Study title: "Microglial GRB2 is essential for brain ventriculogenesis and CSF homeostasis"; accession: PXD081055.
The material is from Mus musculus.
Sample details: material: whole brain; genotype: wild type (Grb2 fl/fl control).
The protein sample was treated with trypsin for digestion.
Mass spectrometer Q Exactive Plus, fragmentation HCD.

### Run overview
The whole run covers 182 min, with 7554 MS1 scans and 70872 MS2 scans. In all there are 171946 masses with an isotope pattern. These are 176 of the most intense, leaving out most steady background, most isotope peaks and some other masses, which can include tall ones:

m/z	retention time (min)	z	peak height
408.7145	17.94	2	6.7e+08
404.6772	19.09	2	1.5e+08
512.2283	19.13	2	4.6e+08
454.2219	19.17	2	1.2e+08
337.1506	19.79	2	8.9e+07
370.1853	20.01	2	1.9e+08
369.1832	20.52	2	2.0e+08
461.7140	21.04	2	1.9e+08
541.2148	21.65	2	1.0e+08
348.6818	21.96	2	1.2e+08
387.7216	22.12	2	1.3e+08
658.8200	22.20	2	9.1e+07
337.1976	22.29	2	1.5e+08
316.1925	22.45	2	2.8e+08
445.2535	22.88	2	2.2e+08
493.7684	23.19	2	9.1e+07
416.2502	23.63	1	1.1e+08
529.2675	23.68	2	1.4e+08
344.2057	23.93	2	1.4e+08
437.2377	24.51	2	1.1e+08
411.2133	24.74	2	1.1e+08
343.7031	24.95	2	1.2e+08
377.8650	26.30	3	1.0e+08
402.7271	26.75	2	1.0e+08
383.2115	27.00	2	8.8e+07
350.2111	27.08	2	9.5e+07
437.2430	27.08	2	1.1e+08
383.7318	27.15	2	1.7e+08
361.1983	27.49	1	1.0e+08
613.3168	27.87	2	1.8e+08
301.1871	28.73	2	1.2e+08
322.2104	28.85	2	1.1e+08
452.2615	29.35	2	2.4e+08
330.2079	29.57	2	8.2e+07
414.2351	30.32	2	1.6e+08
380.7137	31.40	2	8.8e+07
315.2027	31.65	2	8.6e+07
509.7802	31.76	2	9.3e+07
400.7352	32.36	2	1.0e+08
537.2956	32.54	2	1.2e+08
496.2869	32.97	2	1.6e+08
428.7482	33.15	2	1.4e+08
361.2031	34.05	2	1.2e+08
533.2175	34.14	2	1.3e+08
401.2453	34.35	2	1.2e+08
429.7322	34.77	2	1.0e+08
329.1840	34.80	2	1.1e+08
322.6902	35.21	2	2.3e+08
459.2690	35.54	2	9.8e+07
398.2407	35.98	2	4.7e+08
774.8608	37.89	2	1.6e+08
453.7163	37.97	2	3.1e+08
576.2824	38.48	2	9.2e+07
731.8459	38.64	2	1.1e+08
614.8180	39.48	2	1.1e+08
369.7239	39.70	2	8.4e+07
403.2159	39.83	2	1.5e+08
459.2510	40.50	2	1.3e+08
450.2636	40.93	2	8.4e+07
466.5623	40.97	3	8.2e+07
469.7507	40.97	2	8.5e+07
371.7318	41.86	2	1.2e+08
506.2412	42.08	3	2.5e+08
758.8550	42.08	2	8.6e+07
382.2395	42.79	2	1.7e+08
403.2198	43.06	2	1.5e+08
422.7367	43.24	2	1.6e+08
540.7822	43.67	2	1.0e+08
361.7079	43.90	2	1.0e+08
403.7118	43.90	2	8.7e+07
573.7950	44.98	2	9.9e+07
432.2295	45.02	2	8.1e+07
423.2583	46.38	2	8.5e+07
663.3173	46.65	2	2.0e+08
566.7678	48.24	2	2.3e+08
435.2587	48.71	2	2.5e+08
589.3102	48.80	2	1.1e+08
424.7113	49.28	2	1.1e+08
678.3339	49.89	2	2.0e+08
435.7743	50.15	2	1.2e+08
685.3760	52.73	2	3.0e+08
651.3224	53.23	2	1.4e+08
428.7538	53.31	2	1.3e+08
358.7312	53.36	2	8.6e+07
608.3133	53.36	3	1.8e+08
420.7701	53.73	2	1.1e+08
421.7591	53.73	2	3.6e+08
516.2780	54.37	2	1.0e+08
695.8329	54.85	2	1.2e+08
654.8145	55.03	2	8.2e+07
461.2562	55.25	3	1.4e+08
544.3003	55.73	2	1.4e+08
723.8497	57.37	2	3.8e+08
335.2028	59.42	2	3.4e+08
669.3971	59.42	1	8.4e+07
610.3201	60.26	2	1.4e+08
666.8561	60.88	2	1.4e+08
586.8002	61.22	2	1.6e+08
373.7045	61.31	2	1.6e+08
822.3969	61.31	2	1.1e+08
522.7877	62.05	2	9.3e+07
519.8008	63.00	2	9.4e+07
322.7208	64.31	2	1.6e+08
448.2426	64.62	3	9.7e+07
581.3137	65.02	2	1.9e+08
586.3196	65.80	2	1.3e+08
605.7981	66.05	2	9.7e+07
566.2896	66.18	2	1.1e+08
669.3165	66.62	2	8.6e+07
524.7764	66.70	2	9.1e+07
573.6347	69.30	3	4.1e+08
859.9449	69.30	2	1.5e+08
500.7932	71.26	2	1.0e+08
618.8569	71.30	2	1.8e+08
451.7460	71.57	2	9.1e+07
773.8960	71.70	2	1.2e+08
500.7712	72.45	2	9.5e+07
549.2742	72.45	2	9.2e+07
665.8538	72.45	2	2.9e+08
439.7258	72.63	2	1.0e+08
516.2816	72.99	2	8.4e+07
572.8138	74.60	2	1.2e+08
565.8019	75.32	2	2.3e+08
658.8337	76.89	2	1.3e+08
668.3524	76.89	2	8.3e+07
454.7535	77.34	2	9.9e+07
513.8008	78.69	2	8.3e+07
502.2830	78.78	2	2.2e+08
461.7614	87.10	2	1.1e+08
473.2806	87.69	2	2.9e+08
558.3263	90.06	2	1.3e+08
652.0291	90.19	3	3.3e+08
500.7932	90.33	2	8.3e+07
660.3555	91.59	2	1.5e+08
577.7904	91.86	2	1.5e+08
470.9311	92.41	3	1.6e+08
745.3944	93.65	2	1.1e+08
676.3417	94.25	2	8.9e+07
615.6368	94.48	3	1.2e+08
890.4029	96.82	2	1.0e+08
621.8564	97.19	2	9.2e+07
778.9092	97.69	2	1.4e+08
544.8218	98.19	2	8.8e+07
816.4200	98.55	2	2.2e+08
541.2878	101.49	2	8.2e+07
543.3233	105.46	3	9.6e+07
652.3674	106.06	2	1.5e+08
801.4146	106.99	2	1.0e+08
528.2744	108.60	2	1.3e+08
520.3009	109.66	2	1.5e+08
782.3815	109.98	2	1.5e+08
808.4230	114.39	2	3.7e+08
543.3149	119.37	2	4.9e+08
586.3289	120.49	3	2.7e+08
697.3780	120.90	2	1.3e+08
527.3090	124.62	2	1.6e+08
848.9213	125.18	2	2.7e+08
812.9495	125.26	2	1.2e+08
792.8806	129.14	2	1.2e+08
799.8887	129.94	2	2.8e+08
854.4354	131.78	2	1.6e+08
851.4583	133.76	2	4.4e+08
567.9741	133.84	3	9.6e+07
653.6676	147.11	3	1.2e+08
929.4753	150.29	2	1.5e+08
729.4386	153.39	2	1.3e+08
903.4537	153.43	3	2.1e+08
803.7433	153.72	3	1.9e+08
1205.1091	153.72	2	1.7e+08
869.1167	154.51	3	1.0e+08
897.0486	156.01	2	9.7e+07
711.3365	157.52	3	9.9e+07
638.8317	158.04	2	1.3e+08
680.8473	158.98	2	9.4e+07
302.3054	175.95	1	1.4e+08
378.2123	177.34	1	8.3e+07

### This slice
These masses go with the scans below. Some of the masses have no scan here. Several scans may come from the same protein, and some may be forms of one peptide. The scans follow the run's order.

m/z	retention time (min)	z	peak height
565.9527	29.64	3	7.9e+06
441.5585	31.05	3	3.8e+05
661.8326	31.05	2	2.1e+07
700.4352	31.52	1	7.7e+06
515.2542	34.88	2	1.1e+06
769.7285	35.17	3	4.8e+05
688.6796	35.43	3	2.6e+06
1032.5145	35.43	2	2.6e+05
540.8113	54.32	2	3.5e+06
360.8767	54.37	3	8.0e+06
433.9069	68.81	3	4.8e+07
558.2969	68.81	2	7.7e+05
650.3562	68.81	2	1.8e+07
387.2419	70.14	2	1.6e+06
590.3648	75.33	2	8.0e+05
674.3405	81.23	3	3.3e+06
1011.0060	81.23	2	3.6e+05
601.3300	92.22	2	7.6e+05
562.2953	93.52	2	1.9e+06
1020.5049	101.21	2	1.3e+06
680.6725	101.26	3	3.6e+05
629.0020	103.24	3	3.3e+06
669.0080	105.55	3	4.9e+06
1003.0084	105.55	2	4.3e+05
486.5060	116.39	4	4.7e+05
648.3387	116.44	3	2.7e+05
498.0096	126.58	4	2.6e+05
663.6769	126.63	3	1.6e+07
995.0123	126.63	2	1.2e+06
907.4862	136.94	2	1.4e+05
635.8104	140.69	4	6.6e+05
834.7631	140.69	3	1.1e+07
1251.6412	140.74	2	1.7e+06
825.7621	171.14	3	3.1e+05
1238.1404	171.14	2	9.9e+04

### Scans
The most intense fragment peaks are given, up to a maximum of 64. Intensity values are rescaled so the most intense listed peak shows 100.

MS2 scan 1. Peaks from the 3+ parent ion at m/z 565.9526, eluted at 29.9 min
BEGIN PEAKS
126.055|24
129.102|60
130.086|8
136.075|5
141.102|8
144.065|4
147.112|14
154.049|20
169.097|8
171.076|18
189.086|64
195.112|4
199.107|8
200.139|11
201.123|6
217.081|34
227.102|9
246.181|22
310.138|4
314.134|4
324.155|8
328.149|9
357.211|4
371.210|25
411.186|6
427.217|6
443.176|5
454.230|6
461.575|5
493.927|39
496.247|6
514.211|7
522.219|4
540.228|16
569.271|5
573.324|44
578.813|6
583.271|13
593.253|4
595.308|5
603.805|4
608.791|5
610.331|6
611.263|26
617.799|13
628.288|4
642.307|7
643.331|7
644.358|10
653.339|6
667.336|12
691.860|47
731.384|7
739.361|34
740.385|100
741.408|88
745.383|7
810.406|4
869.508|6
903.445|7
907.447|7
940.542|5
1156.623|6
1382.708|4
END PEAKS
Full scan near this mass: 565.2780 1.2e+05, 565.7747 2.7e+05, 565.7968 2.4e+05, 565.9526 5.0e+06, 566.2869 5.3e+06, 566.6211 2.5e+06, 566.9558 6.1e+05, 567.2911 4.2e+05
Potential peptides:
#1 SEPPESEAKPAPTEVK | 0.99
From: Neural cell adhesion molecule 1 (Ncam1, P13595)
Matched peaks: 740.385 [y14^2] | 741.408 [y7] | 189.086 [a2] | 129.102 [y1-H2O] | 691.860 [y13^2] | 573.324 [y5] | 493.927 [y14^3] | 217.081 [b2] | 611.263 [int(PPESEA)] | 371.210 [y7^2] | 246.181 [y2] | 540.228 [b5] | 147.112 [y1] | 200.139 [int(AK)] | 644.358 [y6] | 227.102 [int(EP)] | 328.149 [int(PTE)] | 199.107 [int(PT)] | 130.086 [y1-NH3] | 141.102 [int(PA-CO)] | 169.097 [int(PA)] | 324.155 [int(EPP)] | 731.384 [y14-H2O^2] | 514.211 [int(PESEA)] | 642.307 [int(PESEAK)] | 643.331 [y12^2] | 578.813 [y11^2] | 1156.623 [y11] | 411.186 [b4] | 427.217 [int(PTEV)] | 869.508 [y8] | 940.542 [y9] | 595.308 [int(PAPTEV)] | 461.575 [y13^3] | 443.176 [int(PESE)] | 310.138 [int(PTE-H2O)] | 357.211 [y3-H2O] | 195.112 [int(PP)] | 314.134 [b3] | 1382.708 [y13] | 522.219 [b5-H2O]

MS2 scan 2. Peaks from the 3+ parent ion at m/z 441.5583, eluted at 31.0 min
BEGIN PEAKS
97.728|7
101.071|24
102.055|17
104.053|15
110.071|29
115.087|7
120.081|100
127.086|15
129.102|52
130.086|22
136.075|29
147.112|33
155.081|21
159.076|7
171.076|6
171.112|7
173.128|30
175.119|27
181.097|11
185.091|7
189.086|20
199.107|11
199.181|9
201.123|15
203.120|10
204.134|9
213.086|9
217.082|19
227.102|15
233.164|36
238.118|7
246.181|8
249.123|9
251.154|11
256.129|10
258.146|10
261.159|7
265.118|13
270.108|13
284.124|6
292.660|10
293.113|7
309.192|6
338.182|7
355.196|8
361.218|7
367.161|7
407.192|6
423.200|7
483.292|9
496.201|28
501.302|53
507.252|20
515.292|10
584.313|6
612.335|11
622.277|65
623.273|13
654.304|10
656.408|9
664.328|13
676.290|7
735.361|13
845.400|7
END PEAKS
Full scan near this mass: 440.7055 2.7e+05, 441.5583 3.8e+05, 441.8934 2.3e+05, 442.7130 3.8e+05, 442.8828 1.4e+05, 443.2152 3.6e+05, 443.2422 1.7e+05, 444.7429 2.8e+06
Potential peptides:
#1 GPDPEPTQPGTVK | 0.99
From: Neural cell adhesion molecule 1 (Ncam1, P13595)
Matched peaks: 501.302 [y5] | 129.102 [y1-H2O] | 147.112 [y1] | 496.201 [b5] | 101.071 [Q immonium] | 130.086 [y1-NH3] | 155.081 [b2] | 102.055 [E immonium] | 127.086 [a2] | 270.108 [b3] | 251.154 [y5^2] | 612.335 [y6-NH3] | 256.129 [int(PGT)] | 258.146 [int(GTV)] | 483.292 [y5-H2O] | 355.196 [int(PGTV)] | 246.181 [y2] | 676.290 [b7-H2O] | 367.161 [b4] | 238.118 [int(PGT-H2O)]

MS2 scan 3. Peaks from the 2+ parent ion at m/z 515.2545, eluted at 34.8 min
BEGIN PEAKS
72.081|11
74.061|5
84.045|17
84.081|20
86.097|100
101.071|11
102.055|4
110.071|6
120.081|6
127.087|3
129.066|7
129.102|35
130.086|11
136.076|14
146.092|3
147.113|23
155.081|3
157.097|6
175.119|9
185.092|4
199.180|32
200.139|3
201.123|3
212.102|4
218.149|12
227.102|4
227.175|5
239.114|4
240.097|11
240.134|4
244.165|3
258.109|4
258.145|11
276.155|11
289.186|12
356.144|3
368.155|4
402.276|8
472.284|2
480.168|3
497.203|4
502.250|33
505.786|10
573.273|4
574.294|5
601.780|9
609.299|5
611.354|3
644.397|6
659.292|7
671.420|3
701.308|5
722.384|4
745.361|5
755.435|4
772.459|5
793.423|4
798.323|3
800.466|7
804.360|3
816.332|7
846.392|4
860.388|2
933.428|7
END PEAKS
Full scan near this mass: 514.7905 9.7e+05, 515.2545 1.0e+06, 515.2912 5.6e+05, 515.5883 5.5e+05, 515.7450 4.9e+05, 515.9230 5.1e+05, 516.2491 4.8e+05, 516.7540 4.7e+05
Potential peptides:
#1 [Gln->pyro-Glu]-QQQEMLAAK | 0.99
From: Histone deacetylase 5 (Hdac5, Q9Z2V6)
Matched peaks: 86.097 [L/I immonium] | 129.102 [y1-H2O] | 147.113 [y1] | 84.081 [K-NH3 immonium] | 84.045 [a1] | 218.149 [y2] | 289.186 [y3] | 101.071 [Q immonium] | 130.086 [y1-NH3] | 240.097 [b2] | 102.055 [E immonium] | 497.203 [b4] | 368.155 [b3] | 212.102 [a2] | 201.123 [y2-NH3] | 480.168 [b4-NH3] | 200.139 [y2-H2O]

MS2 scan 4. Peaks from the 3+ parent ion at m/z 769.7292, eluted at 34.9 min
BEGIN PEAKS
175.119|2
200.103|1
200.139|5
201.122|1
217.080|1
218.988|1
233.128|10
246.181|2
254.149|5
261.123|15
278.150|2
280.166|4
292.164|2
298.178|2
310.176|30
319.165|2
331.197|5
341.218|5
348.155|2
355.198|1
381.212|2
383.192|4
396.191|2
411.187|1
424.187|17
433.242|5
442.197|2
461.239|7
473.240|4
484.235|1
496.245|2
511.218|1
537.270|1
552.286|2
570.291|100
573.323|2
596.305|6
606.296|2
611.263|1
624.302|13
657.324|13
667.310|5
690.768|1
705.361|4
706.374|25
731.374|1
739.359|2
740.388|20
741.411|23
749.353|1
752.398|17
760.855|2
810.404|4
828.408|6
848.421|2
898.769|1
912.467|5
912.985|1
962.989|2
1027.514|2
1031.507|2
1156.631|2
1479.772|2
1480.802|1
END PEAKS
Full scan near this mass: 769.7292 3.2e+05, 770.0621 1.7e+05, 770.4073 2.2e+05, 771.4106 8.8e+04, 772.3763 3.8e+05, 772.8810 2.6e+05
Compared with scan 1, this peptide measures about 611.33 Da heavier. Shared peaks include scan 1's y2, y5, y7, y11 and y14^2. Moved by the same mass: scan 1's b2 to 828.408 (b8 here).
Potential peptides:
#1 GPVETKSEPPESEAKPAPTEVK | 0.90
From: Neural cell adhesion molecule 1 (Ncam1, P13595)
Matched peaks: 570.291 [y11-NH3^2] | 741.411 [y7] | 740.388 [y14^2] | 828.408 [b8] | 200.139 [int(AK)] | 254.149 [b3] | 912.467 [y17^2] | 383.192 [b4] | 810.404 [b8-H2O] | 246.181 [y2] | 573.323 [y5] | 1156.631 [y11] | 848.421 [y16^2] | 1031.507 [b20^2] | 1479.772 [y14] | 962.989 [y18^2] | 1027.514 [y19^2] | 484.235 [b5] | 217.080 [int(SE)] | 731.374 [y14-H2O^2] | 611.263 [int(PPESEA)] | 411.187 [int(SEPP)] | 355.198 [a4]

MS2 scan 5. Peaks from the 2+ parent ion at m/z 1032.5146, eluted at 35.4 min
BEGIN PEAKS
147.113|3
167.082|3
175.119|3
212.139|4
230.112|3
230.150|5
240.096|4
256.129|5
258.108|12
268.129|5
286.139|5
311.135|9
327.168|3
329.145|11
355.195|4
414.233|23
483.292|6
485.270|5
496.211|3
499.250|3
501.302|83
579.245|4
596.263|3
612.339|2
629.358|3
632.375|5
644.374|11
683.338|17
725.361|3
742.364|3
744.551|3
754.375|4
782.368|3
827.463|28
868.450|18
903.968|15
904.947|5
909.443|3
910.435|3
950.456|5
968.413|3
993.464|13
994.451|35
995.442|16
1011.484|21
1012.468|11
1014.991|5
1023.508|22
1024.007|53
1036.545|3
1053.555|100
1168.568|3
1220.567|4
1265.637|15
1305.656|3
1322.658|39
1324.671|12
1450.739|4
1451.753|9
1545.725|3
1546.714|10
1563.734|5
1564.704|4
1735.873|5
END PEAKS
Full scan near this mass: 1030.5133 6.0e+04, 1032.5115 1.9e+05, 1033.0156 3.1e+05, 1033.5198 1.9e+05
Relative to scan 2, this peptide measures about 741.36 Da heavier. The peaks in common include that scan's y1 and y5. Shifted by that mass: scan 2's b3 to 1011.484 (b10 here).
Potential peptides:
#1 QEAPSTKGPDPEPTQPGTVK | 0.99
From: Neural cell adhesion molecule 1 (Ncam1, P13595)
Matched peaks: 1053.555 [y10] | 501.302 [y5] | 1024.007 [parent-NH3^2] | 1322.658 [y13] | 994.451 [b10-NH3] | 827.463 [y8] | 414.233 [int(PSTK)] | 1023.508 [parent-H2O^2] | 1011.484 [b10] | 868.450 [y17^2] | 903.968 [y18^2] | 1265.637 [y12] | 993.464 [b10-H2O] | 258.108 [b2] | 329.145 [b3] | 1546.714 [b15-NH3] | 311.135 [b3-H2O] | 483.292 [y5-H2O] | 286.139 [int(PST)] | 1735.873 [y17] | 1563.734 [b15] | 268.129 [int(PST-H2O)] | 950.456 [b19-H2O^2] | 230.150 [int(TK)] | 256.129 [int(APS)] | 212.139 [int(TK-H2O)] | 240.096 [b2-H2O] | 355.195 [int(PGTV)] | 1450.739 [y14] | 1220.567 [b12-NH3] | 1036.545 [y10-NH3] | 596.263 [b6-H2O] | 1545.725 [b15-H2O] | 782.368 [b15^2] | 230.112 [a2] | 327.168 [int(PTQ)] | 742.364 [b7] | 496.211 [b5-NH3] | 1168.568 [y11] | 1305.656 [y13-NH3] | 629.358 [y6] | 147.113 [y1] | 612.339 [y6-NH3]

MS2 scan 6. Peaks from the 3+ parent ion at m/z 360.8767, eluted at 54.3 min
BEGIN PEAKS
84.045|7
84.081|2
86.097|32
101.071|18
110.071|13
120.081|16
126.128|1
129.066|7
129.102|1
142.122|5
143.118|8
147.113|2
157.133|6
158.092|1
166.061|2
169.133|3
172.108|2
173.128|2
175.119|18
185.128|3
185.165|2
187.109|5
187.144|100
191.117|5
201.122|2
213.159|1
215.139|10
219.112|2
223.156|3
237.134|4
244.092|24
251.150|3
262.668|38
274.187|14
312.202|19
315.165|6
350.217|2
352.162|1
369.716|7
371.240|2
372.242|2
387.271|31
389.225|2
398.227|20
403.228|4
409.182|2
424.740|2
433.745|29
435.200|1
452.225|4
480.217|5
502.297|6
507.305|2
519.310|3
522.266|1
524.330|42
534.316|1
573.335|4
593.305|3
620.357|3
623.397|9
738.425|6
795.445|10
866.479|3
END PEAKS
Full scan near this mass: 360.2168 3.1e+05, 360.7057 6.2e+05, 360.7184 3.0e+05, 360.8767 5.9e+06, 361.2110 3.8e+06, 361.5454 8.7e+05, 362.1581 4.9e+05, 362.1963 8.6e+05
Potential peptides:
#1 TLAGDVHIVR | 0.99
From: Vacuolar protein sorting-associated protein 29 (Vps29, Q9QZ88)
Matched peaks: 187.144 [a2] | 524.330 [y4] | 262.668 [y4^2] | 86.097 [L/I immonium] | 387.271 [y3] | 433.745 [y8^2] | 244.092 [int(AGD)] | 398.227 [y7^2] | 312.202 [y5^2] | 175.119 [y1] | 101.071 [int(AG-CO)] | 274.187 [y2] | 110.071 [H immonium] | 215.139 [b2] | 795.445 [y7] | 623.397 [y5] | 369.716 [y6^2] | 129.066 [int(AG)] | 157.133 [int(LA-CO)] | 738.425 [y6] | 237.134 [int(VH)] | 251.150 [int(HI)] | 866.479 [y8] | 185.128 [int(LA)] | 223.156 [int(HI-CO)] | 424.740 [y8-H2O^2] | 185.165 [int(IV-CO)] | 507.305 [y4-NH3] | 409.182 [int(GDVH)] | 389.225 [y7-H2O^2] | 350.217 [int(VHI)] | 213.159 [int(IV)] | 352.162 [int(DVH)] | 158.092 [y1-NH3]

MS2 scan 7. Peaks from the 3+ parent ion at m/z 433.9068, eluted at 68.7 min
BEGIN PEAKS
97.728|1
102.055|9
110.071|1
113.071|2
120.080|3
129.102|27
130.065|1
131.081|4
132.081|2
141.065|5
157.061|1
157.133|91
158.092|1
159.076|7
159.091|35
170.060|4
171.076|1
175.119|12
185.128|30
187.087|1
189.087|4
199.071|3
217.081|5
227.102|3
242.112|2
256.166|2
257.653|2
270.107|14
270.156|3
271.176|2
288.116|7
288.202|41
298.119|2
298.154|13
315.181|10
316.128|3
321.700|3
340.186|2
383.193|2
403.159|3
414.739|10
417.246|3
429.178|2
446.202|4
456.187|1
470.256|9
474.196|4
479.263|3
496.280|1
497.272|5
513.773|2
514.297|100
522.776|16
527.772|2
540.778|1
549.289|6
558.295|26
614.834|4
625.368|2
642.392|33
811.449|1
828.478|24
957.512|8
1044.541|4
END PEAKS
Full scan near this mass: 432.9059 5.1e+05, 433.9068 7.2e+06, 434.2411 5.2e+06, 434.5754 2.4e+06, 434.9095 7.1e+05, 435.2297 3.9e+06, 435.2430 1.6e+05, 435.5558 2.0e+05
Potential peptides:
#1 ALASEWKPEIR | 0.99
From: Neural cell adhesion molecule 1 (Ncam1, P13595)
Matched peaks: 514.297 [y4] | 157.133 [a2] | 288.202 [y2] | 159.091 [W immonium] | 642.392 [y5] | 185.128 [b2] | 558.295 [y9^2] | 828.478 [y6] | 522.776 [y8^2] | 175.119 [y1] | 315.181 [int(WK)] | 414.739 [y6^2] | 102.055 [E immonium] | 470.256 [y7-H2O^2] | 957.512 [y7] | 159.076 [int(AS)] | 549.289 [y9-H2O^2] | 141.065 [int(AS-H2O)] | 497.272 [y4-NH3] | 217.081 [int(SE)] | 474.196 [int(ASEW)] | 614.834 [y10^2] | 189.087 [int(SE-CO)] | 131.081 [int(AS-CO)] | 1044.541 [y8] | 316.128 [int(EW)] | 321.700 [y5^2] | 199.071 [int(SE-H2O)] | 227.102 [int(PE)] | 479.263 [y7^2] | 403.159 [int(SEW)] | 417.246 [y3] | 271.176 [y2-NH3] | 257.653 [y4^2] | 298.119 [int(EW-H2O)] | 625.368 [y5-NH3] | 256.166 [b3] | 513.773 [y8-H2O^2] | 340.186 [int(PEI)] | 811.449 [y6-NH3] | 158.092 [y1-NH3]

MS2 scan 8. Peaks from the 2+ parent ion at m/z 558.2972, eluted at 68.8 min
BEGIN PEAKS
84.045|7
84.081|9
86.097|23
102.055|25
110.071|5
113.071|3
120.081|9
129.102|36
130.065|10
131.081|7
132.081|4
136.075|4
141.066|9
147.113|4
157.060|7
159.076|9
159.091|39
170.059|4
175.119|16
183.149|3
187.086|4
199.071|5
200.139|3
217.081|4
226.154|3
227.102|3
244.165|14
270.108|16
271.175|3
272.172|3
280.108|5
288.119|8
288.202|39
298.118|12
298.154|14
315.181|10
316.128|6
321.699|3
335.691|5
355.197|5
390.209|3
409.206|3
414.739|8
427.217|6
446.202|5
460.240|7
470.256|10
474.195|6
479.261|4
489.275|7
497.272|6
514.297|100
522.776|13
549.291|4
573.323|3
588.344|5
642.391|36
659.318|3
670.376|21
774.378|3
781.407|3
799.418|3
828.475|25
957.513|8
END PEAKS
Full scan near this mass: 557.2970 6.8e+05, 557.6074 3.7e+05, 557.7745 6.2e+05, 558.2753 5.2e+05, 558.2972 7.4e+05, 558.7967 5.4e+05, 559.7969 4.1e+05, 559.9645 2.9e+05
Against scan 7, this peptide measures about 184.12 Da lighter. The two peak together, so the shorter may have broken off the longer in the ion source. Recurring here: that scan's y4, y5, y5^2, y6, y6^2, y7, y7^2 and y8^2.
Potential peptides:
#1 ASEWKPEIR | 0.99
From: Neural cell adhesion molecule 1 (Ncam1, P13595)
Matched peaks: 514.297 [y4] | 159.091 [W immonium] | 288.202 [y2] | 642.391 [y5] | 828.475 [y6] | 102.055 [E immonium] | 86.097 [L/I immonium] | 270.108 [b3-H2O] | 175.119 [y1] | 522.776 [y8^2] | 298.118 [int(EW-H2O)] | 315.181 [int(WK)] | 470.256 [y7-H2O^2] | 141.066 [b2-H2O] | 84.081 [K-NH3 immonium] | 159.076 [b2] | 288.119 [b3] | 414.739 [y6^2] | 957.513 [y7] | 84.045 [E-H2O immonium] | 131.081 [a2] | 474.195 [b4] | 316.128 [int(EW)] | 497.272 [y4-NH3] | 199.071 [int(SE-H2O)] | 355.197 [int(KPE)] | 446.202 [a4] | 549.291 [parent-H2O^2] | 479.261 [y7^2] | 217.081 [int(SE)] | 227.102 [int(PE)] | 321.699 [y5^2] | 271.175 [y2-NH3] | 226.154 [int(KP)]

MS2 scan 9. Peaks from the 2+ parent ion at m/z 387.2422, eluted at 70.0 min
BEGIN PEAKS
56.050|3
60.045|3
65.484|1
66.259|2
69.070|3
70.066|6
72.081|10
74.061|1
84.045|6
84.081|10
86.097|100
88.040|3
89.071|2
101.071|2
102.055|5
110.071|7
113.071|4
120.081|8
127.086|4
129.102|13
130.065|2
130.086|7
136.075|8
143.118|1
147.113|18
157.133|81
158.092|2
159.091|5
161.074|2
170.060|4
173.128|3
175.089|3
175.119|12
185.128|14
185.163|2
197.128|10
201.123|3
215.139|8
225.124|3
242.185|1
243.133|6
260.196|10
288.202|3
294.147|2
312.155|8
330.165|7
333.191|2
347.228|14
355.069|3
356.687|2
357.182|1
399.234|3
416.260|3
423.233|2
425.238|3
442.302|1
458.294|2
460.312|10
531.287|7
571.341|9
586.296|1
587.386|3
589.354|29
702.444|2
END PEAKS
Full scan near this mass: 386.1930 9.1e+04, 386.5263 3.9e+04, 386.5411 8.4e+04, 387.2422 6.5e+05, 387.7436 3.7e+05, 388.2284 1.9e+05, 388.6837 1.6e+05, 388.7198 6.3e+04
Potential peptides:
#1 AIELSLK | 0.99
From: Signal transducing adapter molecule 1 (Stam, P70297)
Matched peaks: 86.097 [L/I immonium] | 157.133 [a2] | 589.354 [y5] | 147.113 [y1] | 185.128 [b2] | 347.228 [y3] | 129.102 [y1-H2O] | 84.081 [K-NH3 immonium] | 260.196 [y2] | 460.312 [y4] | 571.341 [y5-H2O] | 312.155 [int(ELS-H2O)] | 215.139 [int(IE-CO)] | 130.086 [y1-NH3] | 330.165 [int(ELS)] | 84.045 [E-H2O immonium] | 243.133 [int(IE)] | 102.055 [E immonium] | 201.123 [int(LS)] | 173.128 [int(LS-CO)] | 60.045 [S immonium] | 225.124 [int(IE-H2O)] | 702.444 [y6] | 442.302 [y4-H2O] | 242.185 [y2-H2O]

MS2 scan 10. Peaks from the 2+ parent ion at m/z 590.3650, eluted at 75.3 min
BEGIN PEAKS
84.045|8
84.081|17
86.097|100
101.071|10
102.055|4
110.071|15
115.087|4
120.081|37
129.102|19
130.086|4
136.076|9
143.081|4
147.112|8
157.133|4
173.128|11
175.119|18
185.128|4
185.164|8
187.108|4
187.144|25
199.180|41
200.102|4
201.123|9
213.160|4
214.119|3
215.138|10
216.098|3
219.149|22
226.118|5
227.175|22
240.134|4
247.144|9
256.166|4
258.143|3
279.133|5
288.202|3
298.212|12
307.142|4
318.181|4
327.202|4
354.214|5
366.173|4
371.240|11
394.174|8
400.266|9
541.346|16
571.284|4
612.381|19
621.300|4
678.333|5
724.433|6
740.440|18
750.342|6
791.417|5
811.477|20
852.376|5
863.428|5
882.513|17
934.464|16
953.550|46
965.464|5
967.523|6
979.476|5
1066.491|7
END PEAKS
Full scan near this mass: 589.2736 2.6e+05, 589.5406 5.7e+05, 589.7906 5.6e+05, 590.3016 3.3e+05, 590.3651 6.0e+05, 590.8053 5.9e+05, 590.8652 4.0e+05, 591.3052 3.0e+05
Potential peptides:
#1 LIAAAQAGLPVR | 0.99
From: RalBP1-associated Eps domain-containing protein 2 (Reps2, Q80XA6)
Matched peaks: 86.097 [L/I immonium] | 953.550 [y10] | 199.180 [a2] | 227.175 [b2] | 811.477 [y8] | 612.381 [y6] | 175.119 [y1] | 740.440 [y7] | 882.513 [y9] | 541.346 [y5] | 298.212 [b3] | 371.240 [y3] | 101.071 [Q immonium] | 84.045 [Q-NH3 immonium] | 354.214 [y3-NH3] | 115.087 [int(AA-CO)] | 327.202 [int(IAAA)] | 256.166 [int(IAA)] | 185.128 [int(IA)] | 143.081 [int(AA)] | 157.133 [int(IA-CO)] | 200.102 [int(AQ)] | 214.119 [int(AAA)]
Likely co-fragmented peptide: FVALENISC[Carbamidomethyl]K/2 at m/z 590.81, with 147.112 [y1] | 247.144 [b2] | 307.142 [y2] | 318.181 [b3] | 394.174 [y3] | 621.300 [y5] | 750.342 [y6] | 863.428 [y7] | 934.464 [y8]

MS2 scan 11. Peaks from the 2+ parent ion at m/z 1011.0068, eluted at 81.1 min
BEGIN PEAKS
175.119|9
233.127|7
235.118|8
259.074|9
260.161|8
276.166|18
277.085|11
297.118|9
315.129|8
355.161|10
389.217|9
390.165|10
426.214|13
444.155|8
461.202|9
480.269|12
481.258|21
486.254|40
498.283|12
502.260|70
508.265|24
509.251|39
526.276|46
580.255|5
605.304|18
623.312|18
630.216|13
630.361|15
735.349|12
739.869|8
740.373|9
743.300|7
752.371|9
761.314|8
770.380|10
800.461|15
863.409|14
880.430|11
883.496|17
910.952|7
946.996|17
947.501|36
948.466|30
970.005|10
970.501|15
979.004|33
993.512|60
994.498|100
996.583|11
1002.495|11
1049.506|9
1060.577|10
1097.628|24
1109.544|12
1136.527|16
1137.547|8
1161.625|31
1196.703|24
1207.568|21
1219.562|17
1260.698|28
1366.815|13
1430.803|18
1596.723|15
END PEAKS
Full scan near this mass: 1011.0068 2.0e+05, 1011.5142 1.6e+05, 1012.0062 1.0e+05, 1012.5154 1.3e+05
Potential peptides:
#1 EANM[Oxidation]EGIVTIM[Oxidation]GLKPETR | 0.99
From: Neural cell adhesion molecule 1 (Ncam1, P13595)
Matched peaks: 502.260 [y4] | 947.501 [y8] | 979.004 [parent-CH4SO^2] | 1161.625 [y10] | 1260.698 [y11] | 1196.703 [y11-CH4SO] | 1097.628 [y10-CH4SO] | 1430.803 [y13] | 276.166 [y2] | 883.496 [y8-CH4SO] | 630.361 [y5] | 800.461 [y7] | 630.216 [b6-H2O] | 1002.495 [parent-NH3^2] | 996.583 [y9-CH4SO] | 1060.577 [y9] | 297.118 [b3-H2O] | 175.119 [y1] | 444.155 [b4-H2O] | 761.314 [b7] | 315.129 [b3] | 743.300 [b7-H2O]

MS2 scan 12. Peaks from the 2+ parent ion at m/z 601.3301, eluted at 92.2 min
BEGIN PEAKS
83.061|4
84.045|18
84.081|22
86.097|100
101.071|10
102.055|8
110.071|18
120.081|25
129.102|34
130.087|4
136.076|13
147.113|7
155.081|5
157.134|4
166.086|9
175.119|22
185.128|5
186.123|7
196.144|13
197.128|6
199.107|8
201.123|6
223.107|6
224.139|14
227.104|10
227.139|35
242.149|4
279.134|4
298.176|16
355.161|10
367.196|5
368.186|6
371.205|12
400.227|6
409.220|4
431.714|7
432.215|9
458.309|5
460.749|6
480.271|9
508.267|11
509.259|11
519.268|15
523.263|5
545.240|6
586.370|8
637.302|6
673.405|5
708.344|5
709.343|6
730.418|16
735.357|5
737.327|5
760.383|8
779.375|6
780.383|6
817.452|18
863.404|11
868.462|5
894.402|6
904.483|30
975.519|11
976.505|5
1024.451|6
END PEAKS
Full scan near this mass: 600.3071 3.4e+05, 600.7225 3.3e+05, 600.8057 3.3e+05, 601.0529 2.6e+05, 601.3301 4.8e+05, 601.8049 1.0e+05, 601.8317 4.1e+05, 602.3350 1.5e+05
Potential peptides:
#1 [Acetyl]-ALASSGSGAGLLR | 0.99
From: 5'-deoxynucleotidase HDDC2 (Hddc2, Q3SXD3)
Matched peaks: 86.097 [L/I immonium] | 227.139 [b2] | 904.483 [y10] | 175.119 [y1] | 817.452 [y9] | 298.176 [b3] | 730.418 [y8] | 975.519 [y11] | 586.370 [y6] | 400.227 [y9-H2O^2] | 673.405 [y7] | 458.309 [y4] | 367.196 [b4-H2O] | 242.149 [int(AGL)]

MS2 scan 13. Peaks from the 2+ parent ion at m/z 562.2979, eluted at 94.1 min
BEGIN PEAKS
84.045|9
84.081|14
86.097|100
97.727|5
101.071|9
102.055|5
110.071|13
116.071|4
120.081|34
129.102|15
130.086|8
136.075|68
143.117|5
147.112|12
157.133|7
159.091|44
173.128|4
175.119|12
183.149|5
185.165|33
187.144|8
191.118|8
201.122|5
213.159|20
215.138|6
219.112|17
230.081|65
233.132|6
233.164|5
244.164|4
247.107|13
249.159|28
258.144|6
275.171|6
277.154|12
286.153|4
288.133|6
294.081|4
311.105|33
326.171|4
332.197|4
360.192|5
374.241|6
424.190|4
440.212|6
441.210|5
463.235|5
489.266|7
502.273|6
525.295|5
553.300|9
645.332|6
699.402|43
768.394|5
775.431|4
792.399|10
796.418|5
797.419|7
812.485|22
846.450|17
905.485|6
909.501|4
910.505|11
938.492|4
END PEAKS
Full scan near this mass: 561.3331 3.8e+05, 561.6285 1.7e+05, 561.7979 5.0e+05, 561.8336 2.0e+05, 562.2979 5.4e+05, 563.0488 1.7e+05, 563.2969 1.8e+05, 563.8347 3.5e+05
Potential peptides:
#1 AFLFQDVQR | 0.75
#2 YM[Oxidation]LPLDNLK selected as M+1 | 0.10
From: Protein kinase C-binding protein NELL1 (Nell1, Q2VWQ2), if the peptide is right
Matched peaks for the leading candidate: 86.097 [L/I immonium] | 120.081 [F immonium] | 219.112 [b2] | 175.119 [y1] | 792.399 [y6] | 101.071 [Q immonium] | 84.045 [Q-NH3 immonium] | 191.118 [a2] | 645.332 [y5] | 905.485 [y7] | 286.153 [y2-NH3] | 332.197 [b3]

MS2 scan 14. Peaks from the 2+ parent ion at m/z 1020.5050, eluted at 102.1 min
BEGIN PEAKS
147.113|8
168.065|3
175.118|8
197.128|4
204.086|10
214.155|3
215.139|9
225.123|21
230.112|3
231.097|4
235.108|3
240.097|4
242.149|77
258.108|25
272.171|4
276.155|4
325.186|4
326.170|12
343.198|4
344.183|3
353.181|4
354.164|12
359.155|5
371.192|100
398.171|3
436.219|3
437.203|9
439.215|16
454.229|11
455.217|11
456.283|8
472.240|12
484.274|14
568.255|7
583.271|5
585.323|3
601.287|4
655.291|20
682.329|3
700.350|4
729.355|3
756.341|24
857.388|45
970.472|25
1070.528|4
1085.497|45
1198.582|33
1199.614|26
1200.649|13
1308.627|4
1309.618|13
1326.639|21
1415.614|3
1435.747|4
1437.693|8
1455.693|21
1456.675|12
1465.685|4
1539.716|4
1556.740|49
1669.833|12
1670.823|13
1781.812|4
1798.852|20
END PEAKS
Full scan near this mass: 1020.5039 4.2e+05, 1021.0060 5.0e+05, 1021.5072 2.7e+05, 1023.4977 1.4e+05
Potential peptides:
#1 IQEITEQLDITTSEYEK | 0.99
From: 60 kDa heat shock protein, mitochondrial (Hspd1, P63038)
Matched peaks: 371.192 [b3] | 242.149 [b2] | 1556.740 [y13] | 857.388 [y7] | 1085.497 [y9] | 1198.582 [y10] | 970.472 [y8] | 258.108 [int(QE)] | 756.341 [y6] | 1455.693 [y12] | 225.123 [b2-NH3] | 1326.639 [y11] | 655.291 [y5] | 1798.852 [y15] | 439.215 [y3] | 484.274 [b4] | 1309.618 [y11-NH3] | 354.164 [b3-NH3] | 326.170 [int(EIT-H2O)] | 472.240 [int(QEIT)] | 215.139 [int(IT)] | 147.113 [y1] | 456.283 [a4] | 568.255 [y4] | 359.155 [int(TEQ)] | 231.097 [int(TE)] | 1308.627 [y11-H2O] | 276.155 [y2] | 240.097 [int(QE-H2O)] | 197.128 [int(IT-H2O)] | 353.181 [b3-H2O] | 343.198 [a3] | 1781.812 [y15-NH3] | 1070.528 [b9] | 1539.716 [y13-NH3] | 214.155 [a2] | 230.112 [int(QE-CO)] | 344.183 [int(EIT)] | 585.323 [b5]

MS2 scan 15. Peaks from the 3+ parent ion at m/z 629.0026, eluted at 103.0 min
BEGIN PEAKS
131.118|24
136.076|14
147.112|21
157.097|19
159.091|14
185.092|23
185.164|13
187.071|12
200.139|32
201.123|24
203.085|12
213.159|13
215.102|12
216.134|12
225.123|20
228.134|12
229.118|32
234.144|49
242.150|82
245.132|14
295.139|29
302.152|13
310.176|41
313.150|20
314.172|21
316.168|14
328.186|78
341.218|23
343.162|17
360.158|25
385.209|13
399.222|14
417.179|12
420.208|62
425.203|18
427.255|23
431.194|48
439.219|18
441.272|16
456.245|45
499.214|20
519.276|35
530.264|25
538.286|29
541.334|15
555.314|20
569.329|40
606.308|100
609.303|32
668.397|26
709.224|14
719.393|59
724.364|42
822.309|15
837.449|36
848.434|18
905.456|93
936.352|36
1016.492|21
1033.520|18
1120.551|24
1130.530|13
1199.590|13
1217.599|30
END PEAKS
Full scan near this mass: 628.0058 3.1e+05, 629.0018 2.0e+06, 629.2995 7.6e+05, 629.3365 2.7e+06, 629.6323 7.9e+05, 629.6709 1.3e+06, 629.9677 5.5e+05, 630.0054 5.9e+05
Potential peptides:
#1 LQVDIVPSQGEISVGESK | 0.99
From: Neural cell adhesion molecule 1 (Ncam1, P13595)
Matched peaks: 606.308 [y6] | 905.456 [y9] | 242.150 [b2] | 328.186 [int(VDI)] | 420.208 [y4] | 719.393 [y7] | 234.144 [y2] | 456.245 [b4] | 569.329 [b5] | 519.276 [y5] | 609.303 [y12^2] | 200.139 [int(QV-CO)] | 229.118 [int(DI)] | 1217.599 [y12] | 295.139 [int(PSQ-H2O)] | 668.397 [b6] | 201.123 [int(IS)] | 1120.551 [y11] | 341.218 [b3] | 427.255 [int(VDIV)] | 185.092 [int(PS)] | 147.112 [y1] | 1016.492 [y10-NH3] | 313.150 [int(PSQ)] | 499.214 [int(PSQGE)] | 225.123 [b2-NH3] | 157.097 [int(VG)] | 1033.520 [y10] | 439.219 [b4-NH3] | 848.434 [y8] | 343.162 [int(QVD)] | 541.334 [a5] | 1199.590 [y12-H2O] | 185.164 [int(IV-CO)] | 213.159 [int(IV)] | 228.134 [int(QV)] | 215.102 [int(VD)] | 216.134 [y2-H2O] | 187.071 [int(GE)]

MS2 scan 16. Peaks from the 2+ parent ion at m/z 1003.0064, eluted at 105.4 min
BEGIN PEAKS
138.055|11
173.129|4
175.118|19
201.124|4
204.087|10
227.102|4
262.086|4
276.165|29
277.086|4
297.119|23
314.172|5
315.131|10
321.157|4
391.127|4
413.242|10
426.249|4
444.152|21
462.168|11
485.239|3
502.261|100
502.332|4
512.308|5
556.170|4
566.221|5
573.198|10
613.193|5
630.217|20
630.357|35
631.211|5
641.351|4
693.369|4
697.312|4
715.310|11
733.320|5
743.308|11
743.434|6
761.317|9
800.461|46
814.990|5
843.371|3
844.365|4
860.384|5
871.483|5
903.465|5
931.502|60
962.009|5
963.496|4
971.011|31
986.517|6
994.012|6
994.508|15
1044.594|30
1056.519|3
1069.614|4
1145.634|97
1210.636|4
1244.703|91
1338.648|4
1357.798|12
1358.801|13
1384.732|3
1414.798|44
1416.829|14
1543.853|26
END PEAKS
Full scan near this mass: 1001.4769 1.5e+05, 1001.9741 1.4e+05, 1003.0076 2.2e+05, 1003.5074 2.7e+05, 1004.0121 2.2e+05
Against scan 11, this peptide measures about 16.00 Da lighter. Shared peaks include scan 11's b3, b7, y1, y2, y4, y5 and y7. Shifted by that mass: that scan's y8 to 931.502, y9 to 1044.594, y10 to 1145.634, y11 to 1244.703, y13 to 1414.798.
Potential peptides:
#1 EANM[Oxidation]EGIVTIMGLKPETR | 0.99
From: Neural cell adhesion molecule 1 (Ncam1, P13595)
Matched peaks: 502.261 [y4] | 1145.634 [y10] | 1244.703 [y11] | 931.502 [y8] | 800.461 [y7] | 1414.798 [y13] | 630.357 [y5] | 971.011 [parent-CH4SO^2] | 1044.594 [y9] | 276.165 [y2] | 1543.853 [y14] | 297.119 [b3-H2O] | 444.152 [b4-H2O] | 630.217 [b6-H2O] | 175.118 [y1] | 994.508 [parent-NH3^2] | 1358.801 [y12 iso1] | 1357.798 [y12] | 743.308 [b7-H2O] | 462.168 [b4] | 315.131 [b3] | 573.198 [b5-H2O] | 761.317 [b7] | 994.012 [parent-H2O^2] | 743.434 [y6] | 733.320 [a7] | 860.384 [b8] | 631.211 [b6-NH3] | 277.086 [int(M[Oxidation]E)] | 697.312 [b7-CH4SO] | 262.086 [int(NM[Oxidation])] | 173.129 [int(VT-CO)] | 391.127 [int(NM[Oxidation]E)] | 201.124 [int(VT)] | 227.102 [int(PE)] | 485.239 [y4-NH3] | 1056.519 [b10-H2O]

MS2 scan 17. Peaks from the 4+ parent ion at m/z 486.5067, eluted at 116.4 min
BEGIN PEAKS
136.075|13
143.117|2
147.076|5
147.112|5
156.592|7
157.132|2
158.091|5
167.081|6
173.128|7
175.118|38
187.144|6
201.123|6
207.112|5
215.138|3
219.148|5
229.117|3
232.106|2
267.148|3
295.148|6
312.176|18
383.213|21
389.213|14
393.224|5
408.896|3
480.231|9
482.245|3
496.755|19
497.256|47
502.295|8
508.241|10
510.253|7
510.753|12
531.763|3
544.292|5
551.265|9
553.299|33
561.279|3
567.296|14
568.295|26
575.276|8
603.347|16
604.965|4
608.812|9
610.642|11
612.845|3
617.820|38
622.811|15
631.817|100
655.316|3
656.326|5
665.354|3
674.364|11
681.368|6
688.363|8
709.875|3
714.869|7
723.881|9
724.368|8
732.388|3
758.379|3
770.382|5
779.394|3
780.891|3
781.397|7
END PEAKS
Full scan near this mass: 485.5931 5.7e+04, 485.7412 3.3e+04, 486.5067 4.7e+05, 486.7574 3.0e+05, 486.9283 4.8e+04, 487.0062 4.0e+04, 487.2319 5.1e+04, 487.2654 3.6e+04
Potential peptides:
#1 ISSVQSIVPALEIANAHR + a calcium ion in place of two protons (+37.947 Da) (site open) | 0.90
From: 60 kDa heat shock protein, mitochondrial (Hspd1, P63038)
Matched peaks: 497.256 [y4] | 175.118 [y1] | 568.295 [y5] | 383.213 [y3] | 312.176 [y2] | 610.642 [y17^3] | 480.231 [y4-NH3] | 551.265 [y5-NH3] | 714.869 [y13^2] | 156.592 [y2^2] | 173.128 [a2] | 295.148 [y2-NH3] | 201.123 [b2] | 770.382 [y14-NH3^2] | 158.091 [y1-NH3] | 482.245 [parent-NH3^4]

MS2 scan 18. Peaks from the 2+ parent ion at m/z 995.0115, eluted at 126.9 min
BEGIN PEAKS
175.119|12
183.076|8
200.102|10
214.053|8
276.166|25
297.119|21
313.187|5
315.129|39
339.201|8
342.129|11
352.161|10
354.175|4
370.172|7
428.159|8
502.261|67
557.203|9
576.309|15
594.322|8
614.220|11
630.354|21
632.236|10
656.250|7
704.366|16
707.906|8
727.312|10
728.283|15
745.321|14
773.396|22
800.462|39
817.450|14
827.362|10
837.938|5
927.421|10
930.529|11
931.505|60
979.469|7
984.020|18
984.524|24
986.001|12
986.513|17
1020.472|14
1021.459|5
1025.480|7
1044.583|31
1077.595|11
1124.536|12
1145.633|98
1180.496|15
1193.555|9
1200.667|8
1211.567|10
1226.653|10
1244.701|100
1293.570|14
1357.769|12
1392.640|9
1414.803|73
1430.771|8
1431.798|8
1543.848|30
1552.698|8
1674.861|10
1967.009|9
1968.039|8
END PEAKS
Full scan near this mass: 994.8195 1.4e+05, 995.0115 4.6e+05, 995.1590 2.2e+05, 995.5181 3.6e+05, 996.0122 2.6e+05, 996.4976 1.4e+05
Compared with scan 16, this peptide measures about 15.99 Da lighter. The peaks in common include scan 16's y7, y8, y9, y10, y11, y12, y13 and y14. Shifted by that mass: that scan's b7 to 745.321.
Potential peptides:
#1 EANMEGIVTIMGLKPETR | 0.99
From: Neural cell adhesion molecule 1 (Ncam1, P13595)
Matched peaks: 1244.701 [y11] | 1145.633 [y10] | 1414.803 [y13] | 502.261 [y4] | 931.505 [y8] | 315.129 [b3] | 800.462 [y7] | 1044.583 [y9] | 1543.848 [y14] | 276.166 [y2] | 297.119 [b3-H2O] | 630.354 [y5] | 728.283 [b7-NH3] | 745.321 [b7] | 175.119 [y1] | 986.001 [parent-H2O^2] | 1357.769 [y12] | 614.220 [b6-H2O] | 727.312 [b7-H2O] | 632.236 [b6] | 827.362 [b8-NH3] | 927.421 [b9-H2O] | 557.203 [b5-H2O] | 183.076 [b2-H2O] | 428.159 [b4-H2O] | 707.906 [y13^2] | 837.938 [y15^2]

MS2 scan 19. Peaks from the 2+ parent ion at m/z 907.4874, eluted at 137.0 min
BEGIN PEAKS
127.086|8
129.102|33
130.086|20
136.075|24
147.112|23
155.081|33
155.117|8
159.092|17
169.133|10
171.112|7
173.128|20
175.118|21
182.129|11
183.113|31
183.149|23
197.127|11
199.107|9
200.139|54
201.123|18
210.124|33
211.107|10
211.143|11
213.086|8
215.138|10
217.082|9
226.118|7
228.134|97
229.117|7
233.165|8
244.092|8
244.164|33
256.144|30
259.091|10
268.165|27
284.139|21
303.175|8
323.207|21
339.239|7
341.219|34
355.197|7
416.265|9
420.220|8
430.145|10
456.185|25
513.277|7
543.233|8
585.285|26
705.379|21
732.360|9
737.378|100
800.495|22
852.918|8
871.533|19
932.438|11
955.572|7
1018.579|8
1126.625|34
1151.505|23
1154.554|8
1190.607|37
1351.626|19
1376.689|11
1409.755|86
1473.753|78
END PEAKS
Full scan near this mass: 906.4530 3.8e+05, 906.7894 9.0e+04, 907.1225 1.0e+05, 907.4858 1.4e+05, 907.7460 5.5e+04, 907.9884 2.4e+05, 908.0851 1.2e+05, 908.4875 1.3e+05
Potential peptides:
#1 QVIPWGDM[Oxidation]ASLALLQR | 0.99
From: Vacuolar protein sorting-associated protein 29 (Vps29, Q9QZ88)
Matched peaks: 737.378 [y13^2] | 228.134 [b2] | 1409.755 [y13-CH4SO] | 1473.753 [y13] | 200.139 [a2] | 1190.607 [y11] | 341.219 [b3] | 1126.625 [y11-CH4SO] | 210.124 [b2-H2O] | 183.113 [int(SL-H2O)] | 256.144 [int(PW-CO)] | 456.185 [int(PWGD)] | 183.149 [int(IP-CO)] | 800.495 [y7] | 705.379 [y13-CH4SO^2] | 284.139 [int(PW)] | 175.118 [y1] | 323.207 [b3-H2O] | 173.128 [int(SL-CO)] | 871.533 [y8] | 201.123 [int(SL)] | 159.092 [W immonium] | 211.143 [int(IP)] | 1376.689 [y12] | 211.107 [b2-NH3] | 416.265 [y3] | 1018.579 [y9] | 303.175 [y2]

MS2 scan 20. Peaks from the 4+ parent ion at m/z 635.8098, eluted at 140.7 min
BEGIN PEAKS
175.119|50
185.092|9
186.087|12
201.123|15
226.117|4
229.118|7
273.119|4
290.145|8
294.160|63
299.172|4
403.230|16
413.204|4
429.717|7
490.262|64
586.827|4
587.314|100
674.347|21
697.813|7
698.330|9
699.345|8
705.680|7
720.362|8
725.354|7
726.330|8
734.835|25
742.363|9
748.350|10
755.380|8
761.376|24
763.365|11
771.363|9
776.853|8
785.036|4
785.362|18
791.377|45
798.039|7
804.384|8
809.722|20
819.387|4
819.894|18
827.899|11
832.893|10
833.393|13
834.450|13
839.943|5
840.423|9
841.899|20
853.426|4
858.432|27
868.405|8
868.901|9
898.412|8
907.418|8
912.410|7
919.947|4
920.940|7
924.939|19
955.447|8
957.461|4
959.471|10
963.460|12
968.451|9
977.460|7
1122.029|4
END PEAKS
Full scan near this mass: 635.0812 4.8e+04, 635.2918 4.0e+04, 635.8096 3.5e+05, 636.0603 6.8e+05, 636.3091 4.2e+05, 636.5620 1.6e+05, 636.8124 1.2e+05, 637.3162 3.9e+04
Potential peptides:
#1 IGQESLEFILVQADTPSSPSIDR and a calcium ion in place of two protons (+37.947 Da), position not fixed by the fragments | 0.40
From: Neural cell adhesion molecule 1 (Ncam1, P13595), if the peptide is right
Matched peaks: 587.314 [y5] | 490.262 [y4] | 294.160 [y5^2] | 175.119 [y1] | 858.432 [y8] | 761.376 [y7] | 674.347 [y6] | 403.230 [y3] | 201.123 [int(SL)] | 186.087 [int(GQ)] | 959.471 [y9] | 185.092 [int(PS)] | 840.423 [y8-H2O] | 290.145 [y2] | 229.118 [int(ID)] | 429.717 [y8^2] | 413.204 [int(PSID)] | 273.119 [y2-NH3] | 299.172 [b3]

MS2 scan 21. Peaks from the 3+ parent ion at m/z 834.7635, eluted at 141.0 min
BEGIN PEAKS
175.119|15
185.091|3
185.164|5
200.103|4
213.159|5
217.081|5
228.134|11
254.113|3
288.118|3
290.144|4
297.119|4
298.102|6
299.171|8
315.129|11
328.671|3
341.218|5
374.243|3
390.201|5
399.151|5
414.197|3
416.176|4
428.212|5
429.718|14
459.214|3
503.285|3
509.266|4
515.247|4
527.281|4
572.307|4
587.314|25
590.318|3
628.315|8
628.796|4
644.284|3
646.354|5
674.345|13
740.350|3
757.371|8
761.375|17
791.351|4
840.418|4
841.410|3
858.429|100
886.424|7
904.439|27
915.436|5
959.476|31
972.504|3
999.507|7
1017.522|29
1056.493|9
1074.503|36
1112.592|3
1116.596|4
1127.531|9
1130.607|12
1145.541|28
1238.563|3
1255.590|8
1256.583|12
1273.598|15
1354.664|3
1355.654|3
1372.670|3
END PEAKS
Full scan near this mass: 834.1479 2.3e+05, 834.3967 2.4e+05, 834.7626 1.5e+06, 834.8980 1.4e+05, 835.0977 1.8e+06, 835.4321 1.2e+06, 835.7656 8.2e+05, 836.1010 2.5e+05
Potential peptides:
#1 IGQESLEFILVQADTPSSPSIDR | 0.99
From: Neural cell adhesion molecule 1 (Ncam1, P13595)
Matched peaks: 858.429 [y8] | 1074.503 [y10] | 959.476 [y9] | 1017.522 [b9] | 1145.541 [y11] | 904.439 [b8] | 587.314 [y5] | 761.375 [y7] | 1273.598 [y12] | 175.119 [y1] | 429.718 [y8^2] | 674.345 [y6] | 1130.607 [b10] | 1256.583 [y12-NH3] | 228.134 [int(VQ)] | 315.129 [int(GQE)] | 1127.531 [y11-H2O] | 1056.493 [y10-H2O] | 299.171 [b3] | 1255.590 [y12-H2O] | 757.371 [b7] | 999.507 [b9-H2O] | 886.424 [b8-H2O] | 428.212 [b4] | 185.164 [int(LV-CO)] | 213.159 [int(LV)] | 390.201 [int(LEF)] | 217.081 [int(ES)] | 341.218 [int(LVQ)] | 515.247 [b5] | 200.103 [int(QA)] | 290.144 [y2] | 628.796 [y12-NH3^2] | 297.119 [int(GQE-H2O)] | 840.418 [y8-H2O] | 416.176 [int(QADT)] | 328.671 [y6-H2O^2] | 503.285 [int(LEFI)] | 1372.670 [y13] | 374.243 [int(FIL)] | 1112.592 [b10-H2O] | 740.350 [b7-NH3] | 1354.664 [y13-H2O] | 841.410 [y8-NH3] | 288.118 [int(ADT)] | 185.091 [int(PS)] | 414.197 [int(VQAD)]

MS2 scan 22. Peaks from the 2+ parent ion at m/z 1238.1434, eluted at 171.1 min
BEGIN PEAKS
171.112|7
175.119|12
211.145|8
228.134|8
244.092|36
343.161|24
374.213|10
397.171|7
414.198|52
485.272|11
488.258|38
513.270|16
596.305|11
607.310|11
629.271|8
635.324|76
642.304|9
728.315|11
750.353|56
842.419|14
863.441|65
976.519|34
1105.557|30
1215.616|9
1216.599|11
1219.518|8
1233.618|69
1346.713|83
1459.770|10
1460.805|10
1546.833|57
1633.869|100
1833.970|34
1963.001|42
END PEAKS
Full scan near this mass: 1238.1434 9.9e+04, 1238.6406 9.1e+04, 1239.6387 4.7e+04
Potential peptides:
#1 AVQDVESLSSLIQEILDFNQAR | 0.99
From: E3 ubiquitin-protein ligase RNF14 (Rnf14, Q9JI90)
Matched peaks: 1633.869 [y14] | 1346.713 [y11] | 635.324 [y5] | 1233.618 [y10] | 863.441 [y7] | 1546.833 [y13] | 750.353 [y6] | 414.198 [b4] | 1963.001 [y17] | 488.258 [y4] | 244.092 [int(QD)] | 976.519 [y8] | 1833.970 [y16] | 1105.557 [y9] | 343.161 [int(VQD)] | 513.270 [b5] | 842.419 [b8] | 175.119 [y1] | 485.272 [a5] | 1216.599 [y10-NH3] | 374.213 [y3] | 1459.770 [y12] | 642.304 [b6] | 1215.616 [y10-H2O] | 228.134 [int(VQ)] | 397.171 [b4-NH3] | 171.112 [b2]

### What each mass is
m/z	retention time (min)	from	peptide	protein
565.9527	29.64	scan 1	SEPPESEAKPAPTEVK	Ncam1
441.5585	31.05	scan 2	GPDPEPTQPGTVK	Ncam1
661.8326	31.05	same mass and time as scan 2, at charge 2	GPDPEPTQPGTVK	Ncam1
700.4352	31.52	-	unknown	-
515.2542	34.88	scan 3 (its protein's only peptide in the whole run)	[Gln->pyro-Glu]-QQQEMLAAK	Hdac5 (rests on one peptide)
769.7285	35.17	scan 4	GPVETKSEPPESEAKPAPTEVK	Ncam1
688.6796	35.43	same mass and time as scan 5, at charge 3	QEAPSTKGPDPEPTQPGTVK	Ncam1
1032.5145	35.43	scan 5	QEAPSTKGPDPEPTQPGTVK	Ncam1
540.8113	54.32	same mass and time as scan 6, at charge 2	TLAGDVHIVR	Vps29
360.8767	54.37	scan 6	TLAGDVHIVR	Vps29
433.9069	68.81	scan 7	ALASEWKPEIR	Ncam1
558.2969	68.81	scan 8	ASEWKPEIR	Ncam1
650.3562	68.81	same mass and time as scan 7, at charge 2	ALASEWKPEIR	Ncam1
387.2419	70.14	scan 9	AIELSLK	Stam
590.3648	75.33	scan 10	LIAAAQAGLPVR	Reps2
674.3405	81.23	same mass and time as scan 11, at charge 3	EANM[Oxidation]EGIVTIM[Oxidation]GLKPETR	Ncam1
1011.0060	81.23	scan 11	EANM[Oxidation]EGIVTIM[Oxidation]GLKPETR	Ncam1
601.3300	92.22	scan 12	[Acetyl]-ALASSGSGAGLLR	Hddc2
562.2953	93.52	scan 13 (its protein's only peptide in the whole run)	AFLFQDVQR (uncertain)	Nell1, if the peptide is right (rests on one peptide)
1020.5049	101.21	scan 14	IQEITEQLDITTSEYEK	Hspd1
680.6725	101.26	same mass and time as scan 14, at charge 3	IQEITEQLDITTSEYEK	Hspd1
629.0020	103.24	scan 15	LQVDIVPSQGEISVGESK	Ncam1
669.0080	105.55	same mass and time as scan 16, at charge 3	EANM[Oxidation]EGIVTIMGLKPETR	Ncam1
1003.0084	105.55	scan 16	EANM[Oxidation]EGIVTIMGLKPETR	Ncam1
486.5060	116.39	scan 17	ISSVQSIVPALEIANAHR plus a calcium ion in place of two protons (+37.947 Da), site not determined	Hspd1
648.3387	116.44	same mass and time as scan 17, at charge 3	ISSVQSIVPALEIANAHR with a calcium ion in place of two protons (+37.947 Da) (unlocalised)	Hspd1
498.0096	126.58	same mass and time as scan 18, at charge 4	EANMEGIVTIMGLKPETR	Ncam1
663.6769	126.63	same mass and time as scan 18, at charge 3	EANMEGIVTIMGLKPETR	Ncam1
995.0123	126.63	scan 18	EANMEGIVTIMGLKPETR	Ncam1
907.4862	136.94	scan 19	QVIPWGDM[Oxidation]ASLALLQR	Vps29
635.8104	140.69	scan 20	IGQESLEFILVQADTPSSPSIDR and a calcium ion in place of two protons (+37.947 Da), position not fixed by the fragments (only a guess)	Ncam1, if the peptide is right
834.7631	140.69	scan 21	IGQESLEFILVQADTPSSPSIDR	Ncam1
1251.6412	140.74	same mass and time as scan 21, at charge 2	IGQESLEFILVQADTPSSPSIDR	Ncam1
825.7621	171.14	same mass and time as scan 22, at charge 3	AVQDVESLSSLIQEILDFNQAR	Rnf14
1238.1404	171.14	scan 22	AVQDVESLSSLIQEILDFNQAR	Rnf14

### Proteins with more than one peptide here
- Scans 1, 2, 4, 5, 7, 8, 11, 15, 16, 18 and 21: 9 peptides of Neural cell adhesion molecule 1 (Ncam1, P13595). These scans cover residues 20-37, 486-508, 555-572, 641-651, 975-994 and 1078-1099 of its 1115 residues. Scan 20 may belong here too.
- Scans 6 and 19: 2 peptides of Vacuolar protein sorting-associated protein 29 (Vps29, Q9QZ88). These scans cover residues 51-60 and 89-104 of its 182 residues.
- Scans 14 and 17: 2 peptides of 60 kDa heat shock protein, mitochondrial (Hspd1, P63038). These scans cover residues 251-268 and 371-387 of its 573 residues.